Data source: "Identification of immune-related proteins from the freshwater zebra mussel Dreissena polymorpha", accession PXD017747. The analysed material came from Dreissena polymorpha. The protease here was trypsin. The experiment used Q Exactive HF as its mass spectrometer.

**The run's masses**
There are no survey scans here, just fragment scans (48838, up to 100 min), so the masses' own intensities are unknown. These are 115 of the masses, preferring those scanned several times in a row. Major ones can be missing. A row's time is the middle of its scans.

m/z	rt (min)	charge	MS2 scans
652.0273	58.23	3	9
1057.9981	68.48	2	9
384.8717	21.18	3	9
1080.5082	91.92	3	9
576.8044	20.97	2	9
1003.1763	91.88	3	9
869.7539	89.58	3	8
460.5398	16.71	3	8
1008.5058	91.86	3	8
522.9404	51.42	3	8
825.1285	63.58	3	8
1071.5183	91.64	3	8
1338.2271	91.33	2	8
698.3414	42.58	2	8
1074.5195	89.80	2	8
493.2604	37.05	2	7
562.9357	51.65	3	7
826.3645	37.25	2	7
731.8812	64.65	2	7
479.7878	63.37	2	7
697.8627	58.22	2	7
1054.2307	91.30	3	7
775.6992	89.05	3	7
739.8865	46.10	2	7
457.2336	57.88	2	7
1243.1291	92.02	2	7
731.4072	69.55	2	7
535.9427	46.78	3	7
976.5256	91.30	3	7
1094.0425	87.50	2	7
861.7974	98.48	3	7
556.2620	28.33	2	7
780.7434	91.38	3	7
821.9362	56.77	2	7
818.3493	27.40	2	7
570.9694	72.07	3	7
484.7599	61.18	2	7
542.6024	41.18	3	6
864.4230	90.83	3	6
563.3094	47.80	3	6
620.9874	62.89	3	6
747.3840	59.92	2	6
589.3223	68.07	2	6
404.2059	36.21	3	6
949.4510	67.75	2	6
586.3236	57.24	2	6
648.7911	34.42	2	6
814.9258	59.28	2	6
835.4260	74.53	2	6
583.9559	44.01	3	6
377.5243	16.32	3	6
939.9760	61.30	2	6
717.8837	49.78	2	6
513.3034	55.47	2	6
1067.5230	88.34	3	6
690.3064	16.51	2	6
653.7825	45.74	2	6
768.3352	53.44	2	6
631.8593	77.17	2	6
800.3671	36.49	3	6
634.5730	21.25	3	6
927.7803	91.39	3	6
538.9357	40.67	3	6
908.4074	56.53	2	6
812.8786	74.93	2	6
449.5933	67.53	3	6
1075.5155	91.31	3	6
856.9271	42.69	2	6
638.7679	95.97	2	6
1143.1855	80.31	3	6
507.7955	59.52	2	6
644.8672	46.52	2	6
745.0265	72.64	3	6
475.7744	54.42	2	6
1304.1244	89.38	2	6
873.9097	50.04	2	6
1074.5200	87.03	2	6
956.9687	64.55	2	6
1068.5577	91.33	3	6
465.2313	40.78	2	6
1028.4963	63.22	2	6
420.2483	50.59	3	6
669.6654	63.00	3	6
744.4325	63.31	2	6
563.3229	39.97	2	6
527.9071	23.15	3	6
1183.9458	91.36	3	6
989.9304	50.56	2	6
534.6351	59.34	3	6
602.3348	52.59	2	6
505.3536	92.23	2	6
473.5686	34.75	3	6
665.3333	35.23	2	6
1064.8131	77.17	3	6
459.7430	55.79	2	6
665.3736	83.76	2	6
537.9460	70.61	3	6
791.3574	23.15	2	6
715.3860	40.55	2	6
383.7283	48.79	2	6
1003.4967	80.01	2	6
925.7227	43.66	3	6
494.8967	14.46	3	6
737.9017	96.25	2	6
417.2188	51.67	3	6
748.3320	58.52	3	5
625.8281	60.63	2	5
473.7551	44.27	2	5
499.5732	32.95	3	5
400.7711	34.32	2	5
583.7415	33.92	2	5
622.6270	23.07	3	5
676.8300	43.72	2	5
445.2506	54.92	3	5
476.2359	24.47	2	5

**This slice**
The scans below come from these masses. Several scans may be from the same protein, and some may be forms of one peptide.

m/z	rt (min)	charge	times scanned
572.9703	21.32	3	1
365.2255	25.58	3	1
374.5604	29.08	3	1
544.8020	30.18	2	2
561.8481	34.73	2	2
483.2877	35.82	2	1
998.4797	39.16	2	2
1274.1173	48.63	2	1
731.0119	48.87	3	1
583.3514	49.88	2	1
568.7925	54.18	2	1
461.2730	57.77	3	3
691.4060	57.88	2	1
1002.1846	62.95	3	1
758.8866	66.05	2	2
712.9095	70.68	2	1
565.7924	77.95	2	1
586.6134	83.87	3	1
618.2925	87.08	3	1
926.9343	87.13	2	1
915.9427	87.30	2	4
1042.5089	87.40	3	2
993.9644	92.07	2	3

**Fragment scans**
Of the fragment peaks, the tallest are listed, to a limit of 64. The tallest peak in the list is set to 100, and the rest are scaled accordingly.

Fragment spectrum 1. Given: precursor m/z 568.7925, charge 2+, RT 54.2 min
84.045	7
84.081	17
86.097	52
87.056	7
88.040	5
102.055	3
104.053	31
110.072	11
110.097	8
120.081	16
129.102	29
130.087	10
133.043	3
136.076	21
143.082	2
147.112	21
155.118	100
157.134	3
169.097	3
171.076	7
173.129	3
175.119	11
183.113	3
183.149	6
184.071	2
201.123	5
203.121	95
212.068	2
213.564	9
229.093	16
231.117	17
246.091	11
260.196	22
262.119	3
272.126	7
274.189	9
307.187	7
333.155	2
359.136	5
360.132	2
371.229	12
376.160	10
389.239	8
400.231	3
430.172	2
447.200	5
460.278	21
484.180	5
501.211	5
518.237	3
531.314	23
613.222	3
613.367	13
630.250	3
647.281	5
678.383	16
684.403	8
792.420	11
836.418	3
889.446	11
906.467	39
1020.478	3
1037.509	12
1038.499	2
Putative IDs:
- VMNNFAAELK | very strong, 99%
Protein: NTR domain-containing protein (DPMN_186243, A0A9D4I807)
Peak identities:
84.045	7	imm(E-H2O)
84.081	17	imm(K-NH3)
86.097	52	imm(L/I)
87.056	7	imm(N)
88.040	5	n/a
102.055	3	imm(E)
104.053	31	imm(M)
110.072	11	n/a
110.097	8	n/a
120.081	16	imm(F)
129.102	29	y1-H2O
130.087	10	y1-NH3
133.043	3	n/a
136.076	21	n/a
143.082	2	internal AA
147.112	21	y1
155.118	100	n/a
157.134	3	n/a
169.097	3	n/a
171.076	7	n/a
173.129	3	n/a
175.119	11	n/a
183.113	3	n/a
183.149	6	n/a
184.071	2	n/a
201.123	5	n/a
203.121	95	a2
212.068	2	n/a
213.564	9	n/a
229.093	16	internal NN
231.117	17	b2
246.091	11	internal MN
260.196	22	y2
262.119	3	internal NF
272.126	7	internal AAE
274.189	9	n/a
307.187	7	n/a
333.155	2	internal NFA
359.136	5	n/a
360.132	2	internal MNN
371.229	12	y3-H2O
376.160	10	internal NNF
389.239	8	y3
400.231	3	n/a
430.172	2	n/a
447.200	5	internal NNFA
460.278	21	y4
484.180	5	n/a
501.211	5	n/a
518.237	3	n/a
531.314	23	y5
613.222	3	n/a
613.367	13	n/a
630.250	3	n/a
647.281	5	n/a
678.383	16	y6
684.403	8	n/a
792.420	11	y7
836.418	3	n/a
889.446	11	y8-NH3
906.467	39	y8
1020.478	3	y9-NH3
1037.509	12	y9
1038.499	2	n/a

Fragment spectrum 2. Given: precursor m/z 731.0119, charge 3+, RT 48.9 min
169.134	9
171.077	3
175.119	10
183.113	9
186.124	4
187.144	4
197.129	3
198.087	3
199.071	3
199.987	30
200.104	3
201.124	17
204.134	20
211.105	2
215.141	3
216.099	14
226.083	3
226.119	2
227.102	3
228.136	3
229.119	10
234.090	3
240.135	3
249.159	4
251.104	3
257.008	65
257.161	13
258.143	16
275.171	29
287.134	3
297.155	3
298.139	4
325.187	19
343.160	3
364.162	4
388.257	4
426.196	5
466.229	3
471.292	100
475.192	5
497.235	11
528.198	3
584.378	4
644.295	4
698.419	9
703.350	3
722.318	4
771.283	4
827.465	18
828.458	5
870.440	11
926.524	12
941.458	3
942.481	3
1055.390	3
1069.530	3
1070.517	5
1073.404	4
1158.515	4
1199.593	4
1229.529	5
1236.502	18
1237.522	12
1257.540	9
Putative IDs:
- EVSQAESSDTC[Carbamidomethyl]AVENIPVQK | strong, 90%
Protein: Uncharacterized protein (DPMN_145644, A0A9D4J1D9)
Peak identities:
169.134	9	n/a
171.077	3	n/a
175.119	10	n/a
183.113	9	n/a
186.124	4	n/a
187.144	4	n/a
197.129	3	n/a
198.087	3	n/a
199.071	3	n/a
199.987	30	n/a
200.104	3	n/a
201.124	17	a2
204.134	20	n/a
211.105	2	b2-H2O
215.141	3	n/a
216.099	14	n/a
226.083	3	n/a
226.119	2	n/a
227.102	3	n/a
228.136	3	n/a
229.119	10	b2
234.090	3	n/a
240.135	3	n/a
249.159	4	n/a
251.104	3	n/a
257.008	65	n/a
257.161	13	y2-H2O
258.143	16	y2-NH3
275.171	29	y2
287.134	3	internal SQA
297.155	3	n/a
298.139	4	b3-H2O
325.187	19	internal NIP
343.160	3	internal VEN
364.162	4	n/a
388.257	4	n/a
426.196	5	b4-H2O
466.229	3	n/a
471.292	100	y4
475.192	5	n/a
497.235	11	b5-H2O
528.198	3	n/a
584.378	4	y5
644.295	4	b6
698.419	9	y6
703.350	3	n/a
722.318	4	n/a
771.283	4	n/a
827.465	18	y7
828.458	5	n/a
870.440	11	n/a
926.524	12	y8
941.458	3	n/a
942.481	3	n/a
1055.390	3	n/a
1069.530	3	n/a
1070.517	5	n/a
1073.404	4	n/a
1158.515	4	n/a
1199.593	4	n/a
1229.529	5	n/a
1236.502	18	n/a
1237.522	12	n/a
1257.540	9	n/a

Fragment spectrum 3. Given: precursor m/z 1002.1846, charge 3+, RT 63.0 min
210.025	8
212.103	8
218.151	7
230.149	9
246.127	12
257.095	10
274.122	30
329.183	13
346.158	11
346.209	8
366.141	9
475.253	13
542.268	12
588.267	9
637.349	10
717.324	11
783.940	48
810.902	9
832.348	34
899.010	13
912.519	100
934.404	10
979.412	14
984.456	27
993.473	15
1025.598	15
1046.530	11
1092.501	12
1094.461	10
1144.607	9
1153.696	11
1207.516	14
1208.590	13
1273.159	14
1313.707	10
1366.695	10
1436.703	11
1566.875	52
Putative IDs:
- LC[Carbamidomethyl]GKEEDFIDTKPGVC[Carbamidomethyl]KIPNILEQAK via the M+2 peak | very strong, 99%
Protein: Uncharacterized protein (DPMN_145644, A0A9D4J1D9)
Peak identities:
210.025	8	n/a
212.103	8	internal PN
218.151	7	y2
230.149	9	internal TK
246.127	12	a2
257.095	10	n/a
274.122	30	b2
329.183	13	y3-NH3
346.158	11	n/a
346.209	8	y3
366.141	9	n/a
475.253	13	y4
542.268	12	n/a
588.267	9	n/a
637.349	10	n/a
717.324	11	b6
783.940	48	y14++
810.902	9	n/a
832.348	34	b7
899.010	13	n/a
912.519	100	y8
934.404	10	n/a
979.412	14	b8
984.456	27	n/a
993.473	15	n/a
1025.598	15	y9
1046.530	11	n/a
1092.501	12	b9
1094.461	10	n/a
1144.607	9	n/a
1153.696	11	y10
1207.516	14	b10
1208.590	13	n/a
1273.159	14	n/a
1313.707	10	y11
1366.695	10	n/a
1436.703	11	y25-NH3++
1566.875	52	y14

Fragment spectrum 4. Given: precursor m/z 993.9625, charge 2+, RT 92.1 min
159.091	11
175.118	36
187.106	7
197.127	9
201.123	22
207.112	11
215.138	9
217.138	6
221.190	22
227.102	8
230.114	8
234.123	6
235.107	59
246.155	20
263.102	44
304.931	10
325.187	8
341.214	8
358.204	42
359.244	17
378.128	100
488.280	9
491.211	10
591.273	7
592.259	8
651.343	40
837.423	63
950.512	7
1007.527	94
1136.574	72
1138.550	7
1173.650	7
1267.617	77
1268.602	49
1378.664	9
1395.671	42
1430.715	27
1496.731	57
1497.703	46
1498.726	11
Putative IDs:
- DFDLTQMEGIWYEIAR | strong, 90%
Protein: Uncharacterized protein (DPMN_145644, A0A9D4J1D9)
Peak identities:
159.091	11	imm(W)
175.118	36	y1
187.106	7	n/a
197.127	9	internal LT-H2O
201.123	22	n/a
207.112	11	n/a
215.138	9	internal LT
217.138	6	n/a
221.190	22	n/a
227.102	8	n/a
230.114	8	internal TQ
234.123	6	n/a
235.107	59	a2
246.155	20	y2
263.102	44	b2
304.931	10	n/a
325.187	8	n/a
341.214	8	n/a
358.204	42	n/a
359.244	17	y3
378.128	100	b3
488.280	9	y4
491.211	10	b4
591.273	7	n/a
592.259	8	b5
651.343	40	y5
837.423	63	y6
950.512	7	y7
1007.527	94	y8
1136.574	72	y9
1138.550	7	n/a
1173.650	7	n/a
1267.617	77	y10
1268.602	49	n/a
1378.664	9	n/a
1395.671	42	y11
1430.715	27	n/a
1496.731	57	y12
1497.703	46	n/a
1498.726	11	n/a

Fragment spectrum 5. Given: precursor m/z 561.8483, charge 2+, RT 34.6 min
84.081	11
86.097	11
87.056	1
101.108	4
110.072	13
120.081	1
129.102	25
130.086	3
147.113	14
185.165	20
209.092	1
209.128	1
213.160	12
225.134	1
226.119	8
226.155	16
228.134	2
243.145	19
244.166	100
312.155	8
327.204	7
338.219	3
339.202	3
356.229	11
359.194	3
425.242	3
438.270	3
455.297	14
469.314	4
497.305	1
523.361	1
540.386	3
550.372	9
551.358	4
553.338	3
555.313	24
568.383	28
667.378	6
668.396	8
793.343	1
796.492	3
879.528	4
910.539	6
Putative IDs:
- VLNKIPVDPK | very strong, 99%
Protein: Uncharacterized protein (DPMN_145644, A0A9D4J1D9)
Peak identities:
84.081	11	imm(K-NH3)
86.097	11	imm(L/I)
87.056	1	imm(N)
101.108	4	imm(K)
110.072	13	n/a
120.081	1	n/a
129.102	25	y1-H2O
130.086	3	y1-NH3
147.113	14	y1
185.165	20	a2
209.092	1	n/a
209.128	1	n/a
213.160	12	b2
225.134	1	n/a
226.119	8	n/a
226.155	16	y2-H2O
228.134	2	internal LN
243.145	19	internal NK
244.166	100	y2
312.155	8	internal PVD
327.204	7	b3
338.219	3	n/a
339.202	3	n/a
356.229	11	internal LNK
359.194	3	y3
425.242	3	internal IPVD
438.270	3	b4-NH3
455.297	14	b4
469.314	4	internal LNKI
497.305	1	n/a
523.361	1	n/a
540.386	3	a5
550.372	9	b5-H2O
551.358	4	b5-NH3
553.338	3	parent-NH3++
555.313	24	y5
568.383	28	b5
667.378	6	n/a
668.396	8	y6
793.343	1	n/a
796.492	3	y7
879.528	4	b8
910.539	6	y8

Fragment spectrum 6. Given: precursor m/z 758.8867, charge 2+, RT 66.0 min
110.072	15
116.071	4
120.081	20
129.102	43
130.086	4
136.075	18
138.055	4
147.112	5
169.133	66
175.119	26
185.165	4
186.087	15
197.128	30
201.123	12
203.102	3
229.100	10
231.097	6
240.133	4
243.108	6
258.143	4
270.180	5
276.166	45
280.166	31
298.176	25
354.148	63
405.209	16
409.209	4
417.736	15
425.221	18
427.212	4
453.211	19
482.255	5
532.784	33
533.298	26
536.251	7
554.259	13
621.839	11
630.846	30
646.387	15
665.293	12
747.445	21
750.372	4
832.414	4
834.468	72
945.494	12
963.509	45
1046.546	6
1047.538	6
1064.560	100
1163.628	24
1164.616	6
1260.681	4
Putative IDs:
- C[Pyro-carbamidomethyl]LPVTESTLKETR | moderate, 75%
Protein: Uncharacterized protein (DPMN_145644, A0A9D4J1D9), if the peptide is right
Peak identities:
110.072	15	n/a
116.071	4	n/a
120.081	20	n/a
129.102	43	n/a
130.086	4	n/a
136.075	18	n/a
138.055	4	n/a
147.112	5	n/a
169.133	66	internal PV-CO
175.119	26	y1
185.165	4	n/a
186.087	15	n/a
197.128	30	internal PV
201.123	12	internal VT
203.102	3	internal TE-CO
229.100	10	a2
231.097	6	internal TE
240.133	4	internal KE-H2O
243.108	6	n/a
258.143	4	internal KE
270.180	5	n/a
276.166	45	y2
280.166	31	internal PVT-H2O
298.176	25	internal PVT
354.148	63	b3
405.209	16	y3
409.209	4	n/a
417.736	15	y7++
425.221	18	a4
427.212	4	n/a
453.211	19	b4
482.255	5	y8++
532.784	33	y9++
533.298	26	y4
536.251	7	b5-H2O
554.259	13	b5
621.839	11	y11-H2O++
630.846	30	y11++
646.387	15	y5
665.293	12	b6-H2O
747.445	21	y6
750.372	4	parent-NH3++
832.414	4	n/a
834.468	72	y7
945.494	12	y8-H2O
963.509	45	y8
1046.546	6	y9-H2O
1047.538	6	y9-NH3
1064.560	100	y9
1163.628	24	y10
1164.616	6	n/a
1260.681	4	y11

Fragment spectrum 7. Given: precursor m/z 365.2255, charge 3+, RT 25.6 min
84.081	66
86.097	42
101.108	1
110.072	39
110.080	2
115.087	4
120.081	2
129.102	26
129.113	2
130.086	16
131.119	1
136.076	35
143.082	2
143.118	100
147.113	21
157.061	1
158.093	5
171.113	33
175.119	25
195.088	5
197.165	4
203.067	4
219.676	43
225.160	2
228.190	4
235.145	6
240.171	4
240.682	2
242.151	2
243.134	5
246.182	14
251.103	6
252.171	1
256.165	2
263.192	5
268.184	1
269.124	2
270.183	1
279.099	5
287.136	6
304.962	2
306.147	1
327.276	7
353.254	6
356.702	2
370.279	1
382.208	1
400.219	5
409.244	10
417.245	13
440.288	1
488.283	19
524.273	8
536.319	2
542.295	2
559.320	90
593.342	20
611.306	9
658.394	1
Putative IDs:
- KKLISDYVK | very strong, 99%
Protein: Uncharacterized protein (DPMN_145644, A0A9D4J1D9)
Peak identities:
84.081	66	imm(K-NH3)
86.097	42	imm(L/I)
101.108	1	a1
110.072	39	n/a
110.080	2	n/a
115.087	4	n/a
120.081	2	n/a
129.102	26	b2++
129.113	2	n/a
130.086	16	y1-NH3
131.119	1	n/a
136.076	35	imm(Y)
143.082	2	n/a
143.118	100	n/a
147.113	21	y1
157.061	1	n/a
158.093	5	n/a
171.113	33	n/a
175.119	25	n/a
195.088	5	n/a
197.165	4	n/a
203.067	4	n/a
219.676	43	n/a
225.160	2	n/a
228.190	4	n/a
235.145	6	n/a
240.171	4	b2-NH3
240.682	2	n/a
242.151	2	n/a
243.134	5	n/a
246.182	14	y2
251.103	6	n/a
252.171	1	n/a
256.165	2	n/a
263.192	5	n/a
268.184	1	n/a
269.124	2	n/a
270.183	1	n/a
279.099	5	n/a
287.136	6	n/a
304.962	2	n/a
306.147	1	n/a
327.276	7	n/a
353.254	6	b3-NH3
356.702	2	n/a
370.279	1	b3
382.208	1	n/a
400.219	5	n/a
409.244	10	y3
417.245	13	n/a
440.288	1	n/a
488.283	19	n/a
524.273	8	y4
536.319	2	n/a
542.295	2	n/a
559.320	90	n/a
593.342	20	n/a
611.306	9	y5
658.394	1	n/a

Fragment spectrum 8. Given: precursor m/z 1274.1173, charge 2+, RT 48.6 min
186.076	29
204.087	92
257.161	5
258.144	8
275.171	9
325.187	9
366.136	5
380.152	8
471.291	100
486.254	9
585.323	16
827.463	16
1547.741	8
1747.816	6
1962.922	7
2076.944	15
Relative to scan 2, the neutral mass is about 356.21 Da heavier. The peaks in common include that scan's y2, y4 and y7. Moved by the same mass: scan 2's b2 to 585.323 (b5 here).
Putative IDs:
- LDKEVSQAESSDTC[Carbamidomethyl]AVENIPVQK | strong, 90%
Protein: Uncharacterized protein (DPMN_145644, A0A9D4J1D9)
Peak identities:
186.076	29	n/a
204.087	92	n/a
257.161	5	y2-H2O
258.144	8	y2-NH3
275.171	9	y2
325.187	9	internal NIP
366.136	5	n/a
380.152	8	n/a
471.291	100	y4
486.254	9	b4
585.323	16	b5
827.463	16	y7
1547.741	8	y14
1747.816	6	y16
1962.922	7	y18
2076.944	15	b19

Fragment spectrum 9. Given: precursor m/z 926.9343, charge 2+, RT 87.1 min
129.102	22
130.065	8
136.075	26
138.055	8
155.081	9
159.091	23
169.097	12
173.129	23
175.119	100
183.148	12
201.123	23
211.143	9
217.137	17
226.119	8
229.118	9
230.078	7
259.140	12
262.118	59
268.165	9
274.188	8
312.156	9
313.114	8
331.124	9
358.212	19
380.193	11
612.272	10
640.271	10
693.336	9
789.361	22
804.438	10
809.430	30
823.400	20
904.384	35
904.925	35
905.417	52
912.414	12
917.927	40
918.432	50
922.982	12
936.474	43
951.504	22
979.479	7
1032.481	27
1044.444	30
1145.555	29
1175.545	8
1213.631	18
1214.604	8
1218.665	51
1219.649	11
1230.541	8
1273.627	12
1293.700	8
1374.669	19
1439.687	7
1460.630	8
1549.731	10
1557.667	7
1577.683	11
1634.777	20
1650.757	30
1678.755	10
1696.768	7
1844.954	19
Putative IDs:
- FNINEFAGEWFTVTR, carrying a sodium ion in place of a proton (+21.982 Da) at an undetermined site | very weak, 30%
Protein: Uncharacterized protein (DPMN_145644, A0A9D4J1D9), if the peptide is right
Peak identities:
129.102	22	n/a
130.065	8	n/a
136.075	26	n/a
138.055	8	n/a
155.081	9	n/a
159.091	23	imm(W)
169.097	12	n/a
173.129	23	n/a
175.119	100	y1
183.148	12	n/a
201.123	23	n/a
211.143	9	n/a
217.137	17	n/a
226.119	8	n/a
229.118	9	n/a
230.078	7	n/a
259.140	12	y2-NH3
262.118	59	b2
268.165	9	n/a
274.188	8	n/a
312.156	9	n/a
313.114	8	n/a
331.124	9	n/a
358.212	19	y3-NH3
380.193	11	n/a
612.272	10	a5
640.271	10	b5
693.336	9	n/a
789.361	22	n/a
804.438	10	n/a
809.430	30	y6
823.400	20	n/a
904.384	35	n/a
904.925	35	n/a
905.417	52	n/a
912.414	12	n/a
917.927	40	parent-H2O++
918.432	50	parent-NH3++
922.982	12	n/a
936.474	43	n/a
951.504	22	n/a
979.479	7	n/a
1032.481	27	n/a
1044.444	30	b9
1145.555	29	n/a
1175.545	8	n/a
1213.631	18	n/a
1214.604	8	n/a
1218.665	51	n/a
1219.649	11	n/a
1230.541	8	n/a
1273.627	12	n/a
1293.700	8	n/a
1374.669	19	n/a
1439.687	7	n/a
1460.630	8	b12-H2O
1549.731	10	n/a
1557.667	7	n/a
1577.683	11	b13
1634.777	20	n/a
1650.757	30	a14
1678.755	10	b14
1696.768	7	n/a
1844.954	19	n/a

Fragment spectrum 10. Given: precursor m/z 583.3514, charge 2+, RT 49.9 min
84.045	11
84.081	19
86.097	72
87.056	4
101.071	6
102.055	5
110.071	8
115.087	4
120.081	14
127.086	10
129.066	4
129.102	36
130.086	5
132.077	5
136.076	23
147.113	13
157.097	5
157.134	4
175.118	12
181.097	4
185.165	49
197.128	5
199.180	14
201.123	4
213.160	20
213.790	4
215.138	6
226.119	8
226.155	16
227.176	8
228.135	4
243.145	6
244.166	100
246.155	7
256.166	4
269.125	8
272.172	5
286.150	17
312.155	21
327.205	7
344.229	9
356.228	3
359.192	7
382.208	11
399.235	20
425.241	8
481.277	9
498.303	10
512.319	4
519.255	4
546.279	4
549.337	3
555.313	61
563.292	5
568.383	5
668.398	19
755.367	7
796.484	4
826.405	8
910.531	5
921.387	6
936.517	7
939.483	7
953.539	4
Against scan 5, the neutral mass is about 43.01 Da heavier. The peaks in common include scan 5's b2, b3, y1, y2, y3, y5 and y6. Moved by the same mass: scan 5's b4 to 498.303, y8 to 953.539.
Putative IDs:
- VLNK[Carbamyl]IPVDPK | strong, 90%
Protein: Uncharacterized protein (DPMN_145644, A0A9D4J1D9)
Peak identities:
84.045	11	n/a
84.081	19	imm(K-NH3)
86.097	72	imm(L/I)
87.056	4	imm(N)
101.071	6	n/a
102.055	5	n/a
110.071	8	n/a
115.087	4	n/a
120.081	14	n/a
127.086	10	n/a
129.066	4	n/a
129.102	36	y1-H2O
130.086	5	y1-NH3
132.077	5	n/a
136.076	23	n/a
147.113	13	y1
157.097	5	n/a
157.134	4	n/a
175.118	12	n/a
181.097	4	n/a
185.165	49	a2
197.128	5	internal PV
199.180	14	n/a
201.123	4	n/a
213.160	20	b2
213.790	4	n/a
215.138	6	n/a
226.119	8	n/a
226.155	16	y2-H2O
227.176	8	n/a
228.135	4	internal LN
243.145	6	n/a
244.166	100	y2
246.155	7	n/a
256.166	4	n/a
269.125	8	n/a
272.172	5	n/a
286.150	17	internal NK[Carbamyl]
312.155	21	internal PVD
327.205	7	b3
344.229	9	n/a
356.228	3	n/a
359.192	7	y3
382.208	11	n/a
399.235	20	internal LNK[Carbamyl]
425.241	8	internal IPVD
481.277	9	b4-NH3
498.303	10	b4
512.319	4	internal LNK[Carbamyl]I
519.255	4	n/a
546.279	4	n/a
549.337	3	n/a
555.313	61	y5
563.292	5	n/a
568.383	5	n/a
668.398	19	y6
755.367	7	n/a
796.484	4	n/a
826.405	8	n/a
910.531	5	n/a
921.387	6	n/a
936.517	7	y8-NH3
939.483	7	n/a
953.539	4	y8

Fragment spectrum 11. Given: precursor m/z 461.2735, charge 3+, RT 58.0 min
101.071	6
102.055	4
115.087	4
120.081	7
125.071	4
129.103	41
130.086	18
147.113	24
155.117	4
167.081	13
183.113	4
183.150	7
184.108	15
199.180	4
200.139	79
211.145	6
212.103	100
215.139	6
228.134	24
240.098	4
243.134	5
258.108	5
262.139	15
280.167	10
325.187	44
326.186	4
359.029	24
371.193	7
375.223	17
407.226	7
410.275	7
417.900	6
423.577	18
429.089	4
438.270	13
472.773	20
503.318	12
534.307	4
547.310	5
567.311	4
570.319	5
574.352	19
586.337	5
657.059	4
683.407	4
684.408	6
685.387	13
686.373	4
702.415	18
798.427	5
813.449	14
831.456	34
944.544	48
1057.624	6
Putative IDs:
- IPNILEQAKLDK | very strong, 99%
Protein: Uncharacterized protein (DPMN_145644, A0A9D4J1D9)
Peak identities:
101.071	6	imm(Q)
102.055	4	imm(E)
115.087	4	n/a
120.081	7	n/a
125.071	4	n/a
129.103	41	y1-H2O
130.086	18	y1-NH3
147.113	24	y1
155.117	4	n/a
167.081	13	n/a
183.113	4	n/a
183.150	7	a2
184.108	15	internal PN-CO
199.180	4	n/a
200.139	79	internal AK
211.145	6	b2
212.103	100	internal PN
215.139	6	internal LE-CO
228.134	24	internal NI
240.098	4	internal EQ-H2O
243.134	5	internal LE
258.108	5	internal EQ
262.139	15	y2
280.167	10	n/a
325.187	44	b3
326.186	4	n/a
359.029	24	n/a
371.193	7	internal LEQ
375.223	17	y3
407.226	7	y7-H2O++
410.275	7	a4
417.900	6	n/a
423.577	18	y11+++
429.089	4	n/a
438.270	13	b4
472.773	20	y8++
503.318	12	y4
534.307	4	n/a
547.310	5	n/a
567.311	4	internal PNILE
570.319	5	n/a
574.352	19	y5
586.337	5	y10++
657.059	4	n/a
683.407	4	n/a
684.408	6	y6-H2O
685.387	13	y6-NH3
686.373	4	n/a
702.415	18	y6
798.427	5	n/a
813.449	14	y7-H2O
831.456	34	y7
944.544	48	y8
1057.624	6	y9

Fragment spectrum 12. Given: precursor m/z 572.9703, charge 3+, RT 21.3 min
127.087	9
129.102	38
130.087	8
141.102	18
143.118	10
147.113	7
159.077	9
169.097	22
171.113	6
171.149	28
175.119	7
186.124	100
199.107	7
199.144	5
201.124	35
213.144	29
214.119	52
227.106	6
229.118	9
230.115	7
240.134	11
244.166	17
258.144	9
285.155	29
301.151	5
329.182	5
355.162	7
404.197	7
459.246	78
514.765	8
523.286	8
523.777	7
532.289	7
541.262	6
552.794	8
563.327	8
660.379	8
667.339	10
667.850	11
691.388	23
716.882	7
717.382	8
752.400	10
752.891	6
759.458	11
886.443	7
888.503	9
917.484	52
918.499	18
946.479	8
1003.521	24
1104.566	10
Putative IDs:
- NVAVSAATN[Deamidated]EVKKC[Carbamidomethyl]PK | very strong, 99%
Protein: Uncharacterized protein (DPMN_145644, A0A9D4J1D9)
Peak identities:
127.087	9	n/a
129.102	38	y1-H2O
130.087	8	y1-NH3
141.102	18	n/a
143.118	10	n/a
147.113	7	y1
159.077	9	n/a
169.097	22	n/a
171.113	6	n/a
171.149	28	n/a
175.119	7	n/a
186.124	100	a2
199.107	7	n/a
199.144	5	n/a
201.124	35	n/a
213.144	29	n/a
214.119	52	b2
227.106	6	n/a
229.118	9	n/a
230.115	7	internal SAA
240.134	11	internal AVS-H2O
244.166	17	y2
258.144	9	internal AVS
285.155	29	b3
301.151	5	n/a
329.182	5	internal AVSA
355.162	7	n/a
404.197	7	y3
459.246	78	n/a
514.765	8	n/a
523.286	8	n/a
523.777	7	n/a
532.289	7	y4
541.262	6	n/a
552.794	8	y9++
563.327	8	n/a
660.379	8	y5
667.339	10	y12++
667.850	11	n/a
691.388	23	n/a
716.882	7	y13++
717.382	8	y13++ 13C
752.400	10	y14++
752.891	6	n/a
759.458	11	y6
886.443	7	n/a
888.503	9	y7
917.484	52	n/a
918.499	18	n/a
946.479	8	n/a
1003.521	24	y8
1104.566	10	y9

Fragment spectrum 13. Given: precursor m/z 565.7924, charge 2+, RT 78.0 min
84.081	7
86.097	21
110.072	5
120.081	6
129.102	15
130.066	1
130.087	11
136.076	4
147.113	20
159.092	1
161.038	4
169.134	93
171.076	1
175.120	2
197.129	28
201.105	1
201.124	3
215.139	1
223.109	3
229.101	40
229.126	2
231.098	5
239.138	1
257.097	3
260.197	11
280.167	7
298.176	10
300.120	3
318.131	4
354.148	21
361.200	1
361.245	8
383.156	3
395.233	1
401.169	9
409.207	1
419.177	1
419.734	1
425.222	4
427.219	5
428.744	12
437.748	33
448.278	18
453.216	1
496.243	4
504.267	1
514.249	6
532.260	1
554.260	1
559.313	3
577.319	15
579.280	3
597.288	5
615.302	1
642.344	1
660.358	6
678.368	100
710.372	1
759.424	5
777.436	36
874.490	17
Putative IDs:
- C[Pyro-carbamidomethyl]LPVTESTLK | moderate, 75%
Protein: Uncharacterized protein (DPMN_145644, A0A9D4J1D9), if the peptide is right
Peak identities:
84.081	7	imm(K-NH3)
86.097	21	imm(L/I)
110.072	5	n/a
120.081	6	n/a
129.102	15	y1-H2O
130.066	1	n/a
130.087	11	y1-NH3
136.076	4	n/a
147.113	20	y1
159.092	1	n/a
161.038	4	n/a
169.134	93	internal PV-CO
171.076	1	n/a
175.120	2	n/a
197.129	28	internal PV
201.105	1	n/a
201.124	3	internal VT
215.139	1	internal TL
223.109	3	n/a
229.101	40	a2
229.126	2	n/a
231.098	5	internal TE
239.138	1	n/a
257.097	3	b2
260.197	11	y2
280.167	7	internal PVT-H2O
298.176	10	internal PVT
300.120	3	internal TES-H2O
318.131	4	internal TES
354.148	21	b3
361.200	1	n/a
361.245	8	y3
383.156	3	n/a
395.233	1	n/a
401.169	9	n/a
409.207	1	n/a
419.177	1	internal TEST
419.734	1	n/a
425.222	4	a4
427.219	5	internal PVTE
428.744	12	y8-H2O++
437.748	33	y8++
448.278	18	y4
453.216	1	b4
496.243	4	n/a
504.267	1	n/a
514.249	6	internal PVTES
532.260	1	n/a
554.260	1	b5
559.313	3	y5-H2O
577.319	15	y5
579.280	3	n/a
597.288	5	n/a
615.302	1	internal PVTEST
642.344	1	n/a
660.358	6	y6-H2O
678.368	100	y6
710.372	1	n/a
759.424	5	y7-H2O
777.436	36	y7
874.490	17	y8

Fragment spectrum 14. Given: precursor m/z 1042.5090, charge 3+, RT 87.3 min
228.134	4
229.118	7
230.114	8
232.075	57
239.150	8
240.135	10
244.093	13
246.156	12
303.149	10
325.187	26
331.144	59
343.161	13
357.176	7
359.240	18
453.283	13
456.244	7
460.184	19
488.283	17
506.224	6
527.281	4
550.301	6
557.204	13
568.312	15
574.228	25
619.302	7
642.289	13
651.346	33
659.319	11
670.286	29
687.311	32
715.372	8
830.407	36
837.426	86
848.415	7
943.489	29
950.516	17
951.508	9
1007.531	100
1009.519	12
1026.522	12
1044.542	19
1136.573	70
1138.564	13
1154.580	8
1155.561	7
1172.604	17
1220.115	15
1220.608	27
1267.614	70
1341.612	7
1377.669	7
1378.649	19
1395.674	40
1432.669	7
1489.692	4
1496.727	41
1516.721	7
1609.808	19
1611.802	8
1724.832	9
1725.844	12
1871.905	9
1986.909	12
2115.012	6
Compared with scan 4, this peptide measures about 1138.59 Da heavier. The peaks in common include that scan's y5, y6, y7, y8, y9, y10, y11 and y12. Moved by the same mass: scan 4's b3 to 1516.721 (b13 here).
Putative IDs:
- C[Carbamidomethyl]AVENIPVQKDFDLTQMEGIWYEIAR | very strong, 99%
Protein: Uncharacterized protein (DPMN_145644, A0A9D4J1D9)
Peak identities:
228.134	4	internal NI
229.118	7	internal VE
230.114	8	internal TQ
232.075	57	b2
239.150	8	n/a
240.135	10	n/a
244.093	13	internal EN
246.156	12	y2
303.149	10	a3
325.187	26	internal NIP
331.144	59	b3
343.161	13	internal VEN
357.176	7	internal ENI
359.240	18	y3
453.283	13	internal PVQK
456.244	7	internal VENI
460.184	19	b4
488.283	17	y4
506.224	6	internal KDFD
527.281	4	n/a
550.301	6	n/a
557.204	13	b5-NH3
568.312	15	internal PVQKD
574.228	25	b5
619.302	7	b11-NH3++
642.289	13	n/a
651.346	33	y5
659.319	11	a6
670.286	29	b6-NH3
687.311	32	b6
715.372	8	n/a
830.407	36	n/a
837.426	86	y6
848.415	7	n/a
943.489	29	n/a
950.516	17	y7
951.508	9	n/a
1007.531	100	y8
1009.519	12	n/a
1026.522	12	n/a
1044.542	19	n/a
1136.573	70	y9
1138.564	13	n/a
1154.580	8	n/a
1155.561	7	n/a
1172.604	17	n/a
1220.115	15	y20++
1220.608	27	y20++ 13C
1267.614	70	y10
1341.612	7	n/a
1377.669	7	y11-H2O
1378.649	19	y11-NH3
1395.674	40	y11
1432.669	7	n/a
1489.692	4	n/a
1496.727	41	y12
1516.721	7	b13
1609.808	19	y13
1611.802	8	n/a
1724.832	9	y14
1725.844	12	y14 13C
1871.905	9	y15
1986.909	12	n/a
2115.012	6	y17

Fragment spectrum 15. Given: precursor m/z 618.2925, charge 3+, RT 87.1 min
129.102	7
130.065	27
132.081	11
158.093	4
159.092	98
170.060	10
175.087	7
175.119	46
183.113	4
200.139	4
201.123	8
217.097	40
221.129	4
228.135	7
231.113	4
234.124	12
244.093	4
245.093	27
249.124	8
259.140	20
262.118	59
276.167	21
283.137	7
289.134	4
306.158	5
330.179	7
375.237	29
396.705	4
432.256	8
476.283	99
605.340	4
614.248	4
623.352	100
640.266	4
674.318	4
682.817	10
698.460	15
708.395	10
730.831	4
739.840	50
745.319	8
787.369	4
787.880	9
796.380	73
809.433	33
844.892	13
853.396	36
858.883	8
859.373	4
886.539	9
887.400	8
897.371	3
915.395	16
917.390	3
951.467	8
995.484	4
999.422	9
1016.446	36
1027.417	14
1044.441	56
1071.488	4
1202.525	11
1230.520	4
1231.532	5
Putative IDs:
- FNINEFAGEWFTVTR + a sodium ion in place of a proton (+21.982 Da) (site open) | strong, 90%
Protein: Uncharacterized protein (DPMN_145644, A0A9D4J1D9)
Peak identities:
129.102	7	n/a
130.065	27	n/a
132.081	11	n/a
158.093	4	y1-NH3
159.092	98	imm(W)
170.060	10	n/a
175.087	7	n/a
175.119	46	y1
183.113	4	internal TV-H2O
200.139	4	internal NI-CO
201.123	8	internal TV
217.097	40	n/a
221.129	4	internal FT-CO
228.135	7	internal NI
231.113	4	internal FT-H2O
234.124	12	a2
244.093	4	n/a
245.093	27	b2-NH3
249.124	8	internal FT
259.140	20	y2-NH3
262.118	59	b2
276.167	21	y2
283.137	7	n/a
289.134	4	n/a
306.158	5	n/a
330.179	7	n/a
375.237	29	y3
396.705	4	y6-NH3++
432.256	8	n/a
476.283	99	y4
605.340	4	y5-H2O
614.248	4	n/a
623.352	100	y5
640.266	4	b5
674.318	4	n/a
682.817	10	y11++
698.460	15	n/a
708.395	10	n/a
730.831	4	y12-H2O++
739.840	50	y12++
745.319	8	n/a
787.369	4	y13-H2O++
787.880	9	n/a
796.380	73	y13++
809.433	33	y6
844.892	13	y14-NH3++
853.396	36	y14++
858.883	8	n/a
859.373	4	n/a
886.539	9	n/a
887.400	8	a8
897.371	3	n/a
915.395	16	b8
917.390	3	n/a
951.467	8	n/a
995.484	4	n/a
999.422	9	n/a
1016.446	36	a9
1027.417	14	b9-NH3
1044.441	56	b9
1071.488	4	n/a
1202.525	11	a10
1230.520	4	b10
1231.532	5	b10 13C

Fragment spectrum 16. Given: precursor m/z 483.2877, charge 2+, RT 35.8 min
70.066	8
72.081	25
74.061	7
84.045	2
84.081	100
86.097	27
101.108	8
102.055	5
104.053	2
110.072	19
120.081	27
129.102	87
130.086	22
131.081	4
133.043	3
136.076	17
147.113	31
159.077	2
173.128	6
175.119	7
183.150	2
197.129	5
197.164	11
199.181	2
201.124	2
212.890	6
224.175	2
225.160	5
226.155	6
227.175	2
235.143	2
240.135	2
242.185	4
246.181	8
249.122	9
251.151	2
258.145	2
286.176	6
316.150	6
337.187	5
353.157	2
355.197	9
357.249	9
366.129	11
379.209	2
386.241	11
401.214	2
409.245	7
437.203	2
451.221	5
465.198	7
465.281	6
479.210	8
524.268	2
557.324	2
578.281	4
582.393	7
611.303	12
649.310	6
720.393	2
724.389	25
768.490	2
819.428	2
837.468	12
Against scan 7, the neutral mass is about 128.09 Da lighter. Shared peaks include scan 7's y1, y2, y3, y4 and y5. Moved by the same mass: that scan's b3 to 242.185 (b2 here).
Putative IDs:
- KLISDYVK | very strong, 99%
Protein: Uncharacterized protein (DPMN_145644, A0A9D4J1D9)
Peak identities:
70.066	8	n/a
72.081	25	imm(V)
74.061	7	n/a
84.045	2	n/a
84.081	100	imm(K-NH3)
86.097	27	imm(L/I)
101.108	8	a1
102.055	5	n/a
104.053	2	n/a
110.072	19	n/a
120.081	27	n/a
129.102	87	y1-H2O
130.086	22	y1-NH3
131.081	4	n/a
133.043	3	n/a
136.076	17	imm(Y)
147.113	31	y1
159.077	2	n/a
173.128	6	n/a
175.119	7	n/a
183.150	2	n/a
197.129	5	n/a
197.164	11	n/a
199.181	2	n/a
201.124	2	n/a
212.890	6	n/a
224.175	2	b2-H2O
225.160	5	b2-NH3
226.155	6	n/a
227.175	2	n/a
235.143	2	n/a
240.135	2	n/a
242.185	4	b2
246.181	8	y2
249.122	9	n/a
251.151	2	n/a
258.145	2	n/a
286.176	6	n/a
316.150	6	internal ISD
337.187	5	n/a
353.157	2	n/a
355.197	9	n/a
357.249	9	n/a
366.129	11	internal SDY
379.209	2	n/a
386.241	11	n/a
401.214	2	n/a
409.245	7	y3
437.203	2	n/a
451.221	5	n/a
465.198	7	internal SDYV
465.281	6	n/a
479.210	8	internal ISDY
524.268	2	y4
557.324	2	b5
578.281	4	n/a
582.393	7	n/a
611.303	12	y5
649.310	6	n/a
720.393	2	b6
724.389	25	y6
768.490	2	n/a
819.428	2	n/a
837.468	12	y7

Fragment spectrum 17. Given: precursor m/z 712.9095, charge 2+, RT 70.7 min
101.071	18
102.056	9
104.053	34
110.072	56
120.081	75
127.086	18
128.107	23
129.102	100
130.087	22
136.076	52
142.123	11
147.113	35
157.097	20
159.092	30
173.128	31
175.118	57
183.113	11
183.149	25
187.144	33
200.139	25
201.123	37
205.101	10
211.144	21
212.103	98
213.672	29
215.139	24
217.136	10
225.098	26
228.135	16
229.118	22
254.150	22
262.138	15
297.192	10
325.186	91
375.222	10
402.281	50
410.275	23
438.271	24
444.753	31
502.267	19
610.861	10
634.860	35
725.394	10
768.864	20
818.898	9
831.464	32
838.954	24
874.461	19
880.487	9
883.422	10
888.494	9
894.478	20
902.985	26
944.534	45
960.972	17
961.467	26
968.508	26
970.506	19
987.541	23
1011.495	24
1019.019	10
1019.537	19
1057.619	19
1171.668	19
Relative to scan 11, this peptide measures about 43.01 Da heavier. The peaks in common include scan 11's b2, b3, b4, y1, y2 and y3. Shifted by that mass: scan 11's y7 to 874.461, y8 to 987.541.
Putative IDs:
- IPNILEQAK[Carbamyl]LDK | moderate, 65%
- [Carbamyl]-IPNILEQAKLDK | very weak, 20%
Protein: Uncharacterized protein (DPMN_145644, A0A9D4J1D9)
Peak identities, taking the likeliest candidate:
101.071	18	imm(Q)
102.056	9	imm(E)
104.053	34	n/a
110.072	56	n/a
120.081	75	n/a
127.086	18	n/a
128.107	23	n/a
129.102	100	y1-H2O
130.087	22	y1-NH3
136.076	52	n/a
142.123	11	n/a
147.113	35	y1
157.097	20	n/a
159.092	30	n/a
173.128	31	n/a
175.118	57	n/a
183.113	11	n/a
183.149	25	a2
187.144	33	n/a
200.139	25	n/a
201.123	37	n/a
205.101	10	n/a
211.144	21	b2
212.103	98	n/a
213.672	29	n/a
215.139	24	n/a
217.136	10	n/a
225.098	26	n/a
228.135	16	n/a
229.118	22	n/a
254.150	22	n/a
262.138	15	y2
297.192	10	a3
325.186	91	b3
375.222	10	y3
402.281	50	n/a
410.275	23	a4
438.271	24	b4
444.753	31	n/a
502.267	19	n/a
610.861	10	n/a
634.860	35	n/a
725.394	10	n/a
768.864	20	n/a
818.898	9	n/a
831.464	32	n/a
838.954	24	n/a
874.461	19	y7
880.487	9	n/a
883.422	10	n/a
888.494	9	n/a
894.478	20	n/a
902.985	26	n/a
944.534	45	n/a
960.972	17	n/a
961.467	26	n/a
968.508	26	n/a
970.506	19	n/a
987.541	23	y8
1011.495	24	n/a
1019.019	10	n/a
1019.537	19	n/a
1057.619	19	n/a
1171.668	19	n/a

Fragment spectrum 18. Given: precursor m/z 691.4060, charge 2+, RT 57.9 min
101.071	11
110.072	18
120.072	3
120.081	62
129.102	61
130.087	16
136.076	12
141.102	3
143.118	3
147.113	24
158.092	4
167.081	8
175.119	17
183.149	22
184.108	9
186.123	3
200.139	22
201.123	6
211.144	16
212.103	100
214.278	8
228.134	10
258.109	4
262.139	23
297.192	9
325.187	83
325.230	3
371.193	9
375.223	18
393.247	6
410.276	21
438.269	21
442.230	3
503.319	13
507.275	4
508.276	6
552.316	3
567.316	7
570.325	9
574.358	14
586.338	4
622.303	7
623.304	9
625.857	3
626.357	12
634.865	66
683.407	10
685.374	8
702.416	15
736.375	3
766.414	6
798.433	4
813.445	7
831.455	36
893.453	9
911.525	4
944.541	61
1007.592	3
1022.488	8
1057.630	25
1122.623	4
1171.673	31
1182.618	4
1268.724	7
Same neutral mass as scan 11, at another charge and at about the same time. The peaks in common include that scan's y3, y4, y5, y6, y7, y8, y9 and y10++.
Putative IDs:
- IPNILEQAKLDK | very strong, 99%
Protein: Uncharacterized protein (DPMN_145644, A0A9D4J1D9)
Peak identities:
101.071	11	imm(Q)
110.072	18	n/a
120.072	3	n/a
120.081	62	n/a
129.102	61	y1-H2O
130.087	16	y1-NH3
136.076	12	n/a
141.102	3	n/a
143.118	3	n/a
147.113	24	y1
158.092	4	n/a
167.081	8	n/a
175.119	17	n/a
183.149	22	a2
184.108	9	internal PN-CO
186.123	3	n/a
200.139	22	internal AK
201.123	6	n/a
211.144	16	b2
212.103	100	internal PN
214.278	8	n/a
228.134	10	internal NI
258.109	4	internal EQ
262.139	23	y2
297.192	9	a3
325.187	83	b3
325.230	3	n/a
371.193	9	internal LEQ
375.223	18	y3
393.247	6	n/a
410.276	21	a4
438.269	21	b4
442.230	3	internal LEQA
503.319	13	y4
507.275	4	n/a
508.276	6	n/a
552.316	3	n/a
567.316	7	internal PNILE
570.325	9	n/a
574.358	14	y5
586.338	4	y10++
622.303	7	n/a
623.304	9	n/a
625.857	3	y11-H2O++
626.357	12	y11-NH3++
634.865	66	y11++
683.407	10	n/a
685.374	8	n/a
702.416	15	y6
736.375	3	n/a
766.414	6	n/a
798.433	4	n/a
813.445	7	y7-H2O
831.455	36	y7
893.453	9	n/a
911.525	4	n/a
944.541	61	y8
1007.592	3	b9
1022.488	8	n/a
1057.630	25	y9
1122.623	4	n/a
1171.673	31	y10
1182.618	4	n/a
1268.724	7	y11

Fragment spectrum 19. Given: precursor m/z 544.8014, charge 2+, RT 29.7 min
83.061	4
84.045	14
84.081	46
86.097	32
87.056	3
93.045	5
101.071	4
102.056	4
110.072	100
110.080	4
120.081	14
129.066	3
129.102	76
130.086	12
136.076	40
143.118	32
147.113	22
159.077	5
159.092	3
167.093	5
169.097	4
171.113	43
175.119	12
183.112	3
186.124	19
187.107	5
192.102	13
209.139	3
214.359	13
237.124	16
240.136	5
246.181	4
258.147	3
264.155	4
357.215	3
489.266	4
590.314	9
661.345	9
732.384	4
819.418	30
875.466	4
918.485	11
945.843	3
Putative IDs:
- VAVSAATNEVK | very strong, 99%
Protein: Uncharacterized protein (DPMN_145644, A0A9D4J1D9)
Peak identities:
83.061	4	n/a
84.045	14	imm(E-H2O)
84.081	46	imm(K-NH3)
86.097	32	n/a
87.056	3	imm(N)
93.045	5	n/a
101.071	4	n/a
102.056	4	imm(E)
110.072	100	n/a
110.080	4	n/a
120.081	14	n/a
129.066	3	n/a
129.102	76	y1-H2O
130.086	12	y1-NH3
136.076	40	n/a
143.118	32	a2
147.113	22	y1
159.077	5	n/a
159.092	3	n/a
167.093	5	n/a
169.097	4	n/a
171.113	43	b2
175.119	12	n/a
183.112	3	n/a
186.124	19	n/a
187.107	5	n/a
192.102	13	n/a
209.139	3	n/a
214.359	13	n/a
237.124	16	n/a
240.136	5	n/a
246.181	4	y2
258.147	3	n/a
264.155	4	n/a
357.215	3	b4
489.266	4	y4
590.314	9	y5
661.345	9	y6
732.384	4	y7
819.418	30	y8
875.466	4	n/a
918.485	11	y9
945.843	3	n/a

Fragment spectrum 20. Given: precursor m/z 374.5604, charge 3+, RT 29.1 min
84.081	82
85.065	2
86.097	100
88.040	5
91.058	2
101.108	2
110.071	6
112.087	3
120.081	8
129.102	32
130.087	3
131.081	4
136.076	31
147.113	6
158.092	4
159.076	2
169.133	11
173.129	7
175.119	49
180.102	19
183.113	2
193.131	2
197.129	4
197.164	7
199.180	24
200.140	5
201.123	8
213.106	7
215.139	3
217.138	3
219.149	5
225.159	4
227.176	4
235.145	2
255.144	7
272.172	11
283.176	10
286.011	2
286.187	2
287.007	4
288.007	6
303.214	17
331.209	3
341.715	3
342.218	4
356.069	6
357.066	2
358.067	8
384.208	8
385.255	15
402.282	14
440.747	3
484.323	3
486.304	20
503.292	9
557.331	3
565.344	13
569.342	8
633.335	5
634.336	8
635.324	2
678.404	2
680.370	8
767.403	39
Against scan 16, the neutral mass is about 156.10 Da heavier. The peaks in common include that scan's b5. Moved by the same mass: that scan's y1 to 303.214 (y2 here), y2 to 402.282 (y3 here), y3 to 565.344 (y4 here), y4 to 680.370 (y5 here), y5 to 767.403 (y6 here).
Putative IDs:
- KLISDYVKR | very strong, 99%
Protein: Uncharacterized protein (DPMN_145644, A0A9D4J1D9)
Peak identities:
84.081	82	imm(K-NH3)
85.065	2	n/a
86.097	100	imm(L/I)
88.040	5	imm(D)
91.058	2	n/a
101.108	2	a1
110.071	6	n/a
112.087	3	imm(R-NH3)
120.081	8	n/a
129.102	32	n/a
130.087	3	n/a
131.081	4	n/a
136.076	31	imm(Y)
147.113	6	n/a
158.092	4	y1-NH3
159.076	2	n/a
169.133	11	b3-H2O++
173.129	7	internal IS-CO
175.119	49	y1
180.102	19	n/a
183.113	2	internal IS-H2O
193.131	2	y3-NH3++
197.129	4	n/a
197.164	7	n/a
199.180	24	internal LI-CO
200.140	5	n/a
201.123	8	internal IS
213.106	7	n/a
215.139	3	n/a
217.138	3	n/a
219.149	5	n/a
225.159	4	b2-NH3
227.176	4	internal LI
235.145	2	n/a
255.144	7	n/a
272.172	11	n/a
283.176	10	y4++
286.011	2	n/a
286.187	2	y2-NH3
287.007	4	n/a
288.007	6	n/a
303.214	17	y2
331.209	3	n/a
341.715	3	n/a
342.218	4	n/a
356.069	6	n/a
357.066	2	n/a
358.067	8	n/a
384.208	8	y6++
385.255	15	y3-NH3
402.282	14	y3
440.747	3	y7++
484.323	3	n/a
486.304	20	n/a
503.292	9	n/a
557.331	3	b5
565.344	13	y4
569.342	8	n/a
633.335	5	n/a
634.336	8	n/a
635.324	2	n/a
678.404	2	n/a
680.370	8	y5
767.403	39	y6

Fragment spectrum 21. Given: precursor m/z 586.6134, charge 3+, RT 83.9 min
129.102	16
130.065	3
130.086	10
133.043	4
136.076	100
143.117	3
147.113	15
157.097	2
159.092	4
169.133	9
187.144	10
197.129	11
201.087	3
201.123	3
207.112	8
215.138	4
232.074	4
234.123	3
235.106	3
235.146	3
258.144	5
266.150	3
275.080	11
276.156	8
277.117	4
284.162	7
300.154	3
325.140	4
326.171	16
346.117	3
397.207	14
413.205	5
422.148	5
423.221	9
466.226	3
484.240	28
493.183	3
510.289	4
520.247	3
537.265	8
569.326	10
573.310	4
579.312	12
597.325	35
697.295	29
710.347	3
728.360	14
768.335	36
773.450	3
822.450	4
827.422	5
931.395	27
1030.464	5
Putative IDs:
- PVEKLMEYAC[Carbamidomethyl]NFEK | very strong, 99%
Protein: NTR domain-containing protein (DPMN_186243, A0A9D4I807)
Peak identities:
129.102	16	y1-H2O
130.065	3	n/a
130.086	10	y1-NH3
133.043	4	imm(C(cam))
136.076	100	imm(Y)
143.117	3	n/a
147.113	15	y1
157.097	2	n/a
159.092	4	n/a
169.133	9	a2
187.144	10	n/a
197.129	11	b2
201.087	3	n/a
201.123	3	n/a
207.112	8	internal YA-CO
215.138	4	n/a
232.074	4	internal AC[Carbamidomethyl]
234.123	3	n/a
235.106	3	internal YA
235.146	3	n/a
258.144	5	y2-H2O
266.150	3	n/a
275.080	11	internal C[Carbamidomethyl]N
276.156	8	y2
277.117	4	internal FE
284.162	7	n/a
300.154	3	n/a
325.140	4	n/a
326.171	16	b3
346.117	3	internal AC[Carbamidomethyl]N
397.207	14	n/a
413.205	5	n/a
422.148	5	internal C[Carbamidomethyl]NF
423.221	9	y3
466.226	3	n/a
484.240	28	n/a
493.183	3	internal AC[Carbamidomethyl]NF
510.289	4	n/a
520.247	3	y4-NH3
537.265	8	y4
569.326	10	n/a
573.310	4	n/a
579.312	12	n/a
597.325	35	n/a
697.295	29	y5
710.347	3	n/a
728.360	14	n/a
768.335	36	y6
773.450	3	n/a
822.450	4	n/a
827.422	5	b7
931.395	27	y7
1030.464	5	n/a

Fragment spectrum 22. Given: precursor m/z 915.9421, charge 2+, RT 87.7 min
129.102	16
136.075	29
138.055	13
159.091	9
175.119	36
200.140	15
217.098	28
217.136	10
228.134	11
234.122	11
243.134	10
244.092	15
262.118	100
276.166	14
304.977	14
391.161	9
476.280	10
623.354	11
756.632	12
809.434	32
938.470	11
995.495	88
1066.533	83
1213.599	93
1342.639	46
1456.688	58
Relative to scan 15, this peptide measures about 21.99 Da lighter. The peaks in common include that scan's b2, y1, y2, y4, y5 and y6.
Putative IDs:
- FNINEFAGEWFTVTR | very strong, 99%
Protein: Uncharacterized protein (DPMN_145644, A0A9D4J1D9)
Peak identities:
129.102	16	n/a
136.075	29	n/a
138.055	13	n/a
159.091	9	imm(W)
175.119	36	y1
200.140	15	internal NI-CO
217.098	28	n/a
217.136	10	n/a
228.134	11	internal NI
234.122	11	a2
243.134	10	n/a
244.092	15	internal NE
262.118	100	b2
276.166	14	y2
304.977	14	n/a
391.161	9	internal NEF
476.280	10	y4
623.354	11	y5
756.632	12	n/a
809.434	32	y6
938.470	11	y7
995.495	88	y8
1066.533	83	y9
1213.599	93	y10
1342.639	46	y11
1456.688	58	y12

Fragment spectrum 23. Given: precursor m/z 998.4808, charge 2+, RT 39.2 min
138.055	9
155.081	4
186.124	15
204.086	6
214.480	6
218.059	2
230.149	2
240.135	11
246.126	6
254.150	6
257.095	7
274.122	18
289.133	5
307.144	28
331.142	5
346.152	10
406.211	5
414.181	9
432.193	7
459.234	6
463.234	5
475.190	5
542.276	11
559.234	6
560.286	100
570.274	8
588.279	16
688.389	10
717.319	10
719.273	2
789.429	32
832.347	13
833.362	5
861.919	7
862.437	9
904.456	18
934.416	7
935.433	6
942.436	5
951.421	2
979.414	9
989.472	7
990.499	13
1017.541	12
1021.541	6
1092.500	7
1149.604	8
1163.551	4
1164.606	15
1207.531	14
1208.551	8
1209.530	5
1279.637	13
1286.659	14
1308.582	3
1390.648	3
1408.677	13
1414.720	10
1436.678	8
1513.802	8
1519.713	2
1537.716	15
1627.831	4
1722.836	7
Putative IDs:
- LC[Carbamidomethyl]GKEEDFIDTKPGVC[Carbamidomethyl]K | very strong, 99%
Protein: Uncharacterized protein (DPMN_145644, A0A9D4J1D9)
Peak identities:
138.055	9	n/a
155.081	4	internal PG
186.124	15	internal GK
204.086	6	n/a
214.480	6	n/a
218.059	2	internal C[Carbamidomethyl]G
230.149	2	internal TK
240.135	11	n/a
246.126	6	a2
254.150	6	internal PGV
257.095	7	n/a
274.122	18	b2
289.133	5	y2-H2O
307.144	28	y2
331.142	5	b3
346.152	10	internal C[Carbamidomethyl]GK
406.211	5	y3
414.181	9	internal PGVC[Carbamidomethyl]
432.193	7	n/a
459.234	6	b4
463.234	5	y4
475.190	5	n/a
542.276	11	n/a
559.234	6	n/a
560.286	100	y5
570.274	8	b5-H2O
588.279	16	b5
688.389	10	y6
717.319	10	b6
719.273	2	n/a
789.429	32	y7
832.347	13	b7
833.362	5	n/a
861.919	7	y15++
862.437	9	n/a
904.456	18	y8
934.416	7	n/a
935.433	6	n/a
942.436	5	n/a
951.421	2	a8
979.414	9	b8
989.472	7	parent-H2O++
990.499	13	n/a
1017.541	12	y9
1021.541	6	n/a
1092.500	7	b9
1149.604	8	n/a
1163.551	4	n/a
1164.606	15	y10
1207.531	14	b10
1208.551	8	n/a
1209.530	5	n/a
1279.637	13	y11
1286.659	14	n/a
1308.582	3	b11
1390.648	3	n/a
1408.677	13	y12
1414.720	10	n/a
1436.678	8	b12
1513.802	8	n/a
1519.713	2	y13-H2O
1537.716	15	y13
1627.831	4	n/a
1722.836	7	y15

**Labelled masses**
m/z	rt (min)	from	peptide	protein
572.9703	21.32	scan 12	NVAVSAATN[Deamidated]EVKKC[Carbamidomethyl]PK	Uncharacterized protein (A0A9D4J1D9)
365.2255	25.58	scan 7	KKLISDYVK	Uncharacterized protein (A0A9D4J1D9)
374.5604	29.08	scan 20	KLISDYVKR	Uncharacterized protein (A0A9D4J1D9)
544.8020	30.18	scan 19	VAVSAATNEVK	Uncharacterized protein (A0A9D4J1D9)
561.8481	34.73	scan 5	VLNKIPVDPK	Uncharacterized protein (A0A9D4J1D9)
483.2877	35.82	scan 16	KLISDYVK	Uncharacterized protein (A0A9D4J1D9)
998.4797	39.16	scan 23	LC[Carbamidomethyl]GKEEDFIDTKPGVC[Carbamidomethyl]K	Uncharacterized protein (A0A9D4J1D9)
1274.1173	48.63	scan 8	LDKEVSQAESSDTC[Carbamidomethyl]AVENIPVQK	Uncharacterized protein (A0A9D4J1D9)
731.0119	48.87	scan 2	EVSQAESSDTC[Carbamidomethyl]AVENIPVQK	Uncharacterized protein (A0A9D4J1D9)
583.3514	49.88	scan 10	VLNK[Carbamyl]IPVDPK	Uncharacterized protein (A0A9D4J1D9)
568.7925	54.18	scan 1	VMNNFAAELK	NTR domain-containing protein (A0A9D4I807)
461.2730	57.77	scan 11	IPNILEQAKLDK	Uncharacterized protein (A0A9D4J1D9)
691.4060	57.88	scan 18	IPNILEQAKLDK	Uncharacterized protein (A0A9D4J1D9)
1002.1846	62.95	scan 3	LC[Carbamidomethyl]GKEEDFIDTKPGVC[Carbamidomethyl]KIPNILEQAK via the M+2 peak	Uncharacterized protein (A0A9D4J1D9)
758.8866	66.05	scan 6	C[Pyro-carbamidomethyl]LPVTESTLKETR (uncertain)	Uncharacterized protein (A0A9D4J1D9), if the peptide is right
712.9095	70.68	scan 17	IPNILEQAK[Carbamyl]LDK (site uncertain)	Uncharacterized protein (A0A9D4J1D9)
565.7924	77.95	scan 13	C[Pyro-carbamidomethyl]LPVTESTLK (uncertain)	Uncharacterized protein (A0A9D4J1D9), if the peptide is right
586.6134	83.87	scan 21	PVEKLMEYAC[Carbamidomethyl]NFEK	NTR domain-containing protein (A0A9D4I807)
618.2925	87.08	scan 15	FNINEFAGEWFTVTR + a sodium ion in place of a proton (+21.982 Da) (site open)	Uncharacterized protein (A0A9D4J1D9)
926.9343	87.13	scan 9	FNINEFAGEWFTVTR + a sodium ion in place of a proton (+21.982 Da) (site open) (only a guess)	Uncharacterized protein (A0A9D4J1D9), if the peptide is right
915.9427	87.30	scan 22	FNINEFAGEWFTVTR	Uncharacterized protein (A0A9D4J1D9)
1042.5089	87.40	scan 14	C[Carbamidomethyl]AVENIPVQKDFDLTQMEGIWYEIAR	Uncharacterized protein (A0A9D4J1D9)
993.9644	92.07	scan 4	DFDLTQMEGIWYEIAR	Uncharacterized protein (A0A9D4J1D9)

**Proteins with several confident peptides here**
- Scans 1 and 21: 2 peptides of NTR domain-containing protein (DPMN_186243, A0A9D4I807). These scans cover residues 149-162 and 257-266 of its 273 residues.
- Scans 2, 3, 4, 5, 7, 8, 10, 11, 12, 14, 15, 16, 17, 18, 19, 20, 22 and 23: 14 peptides of Uncharacterized protein (DPMN_145644, A0A9D4J1D9). These scans cover residues 44-84, 195-204, 209-237 and 240-278 of its 667 residues. Scans 6, 9 and 13 may belong here too.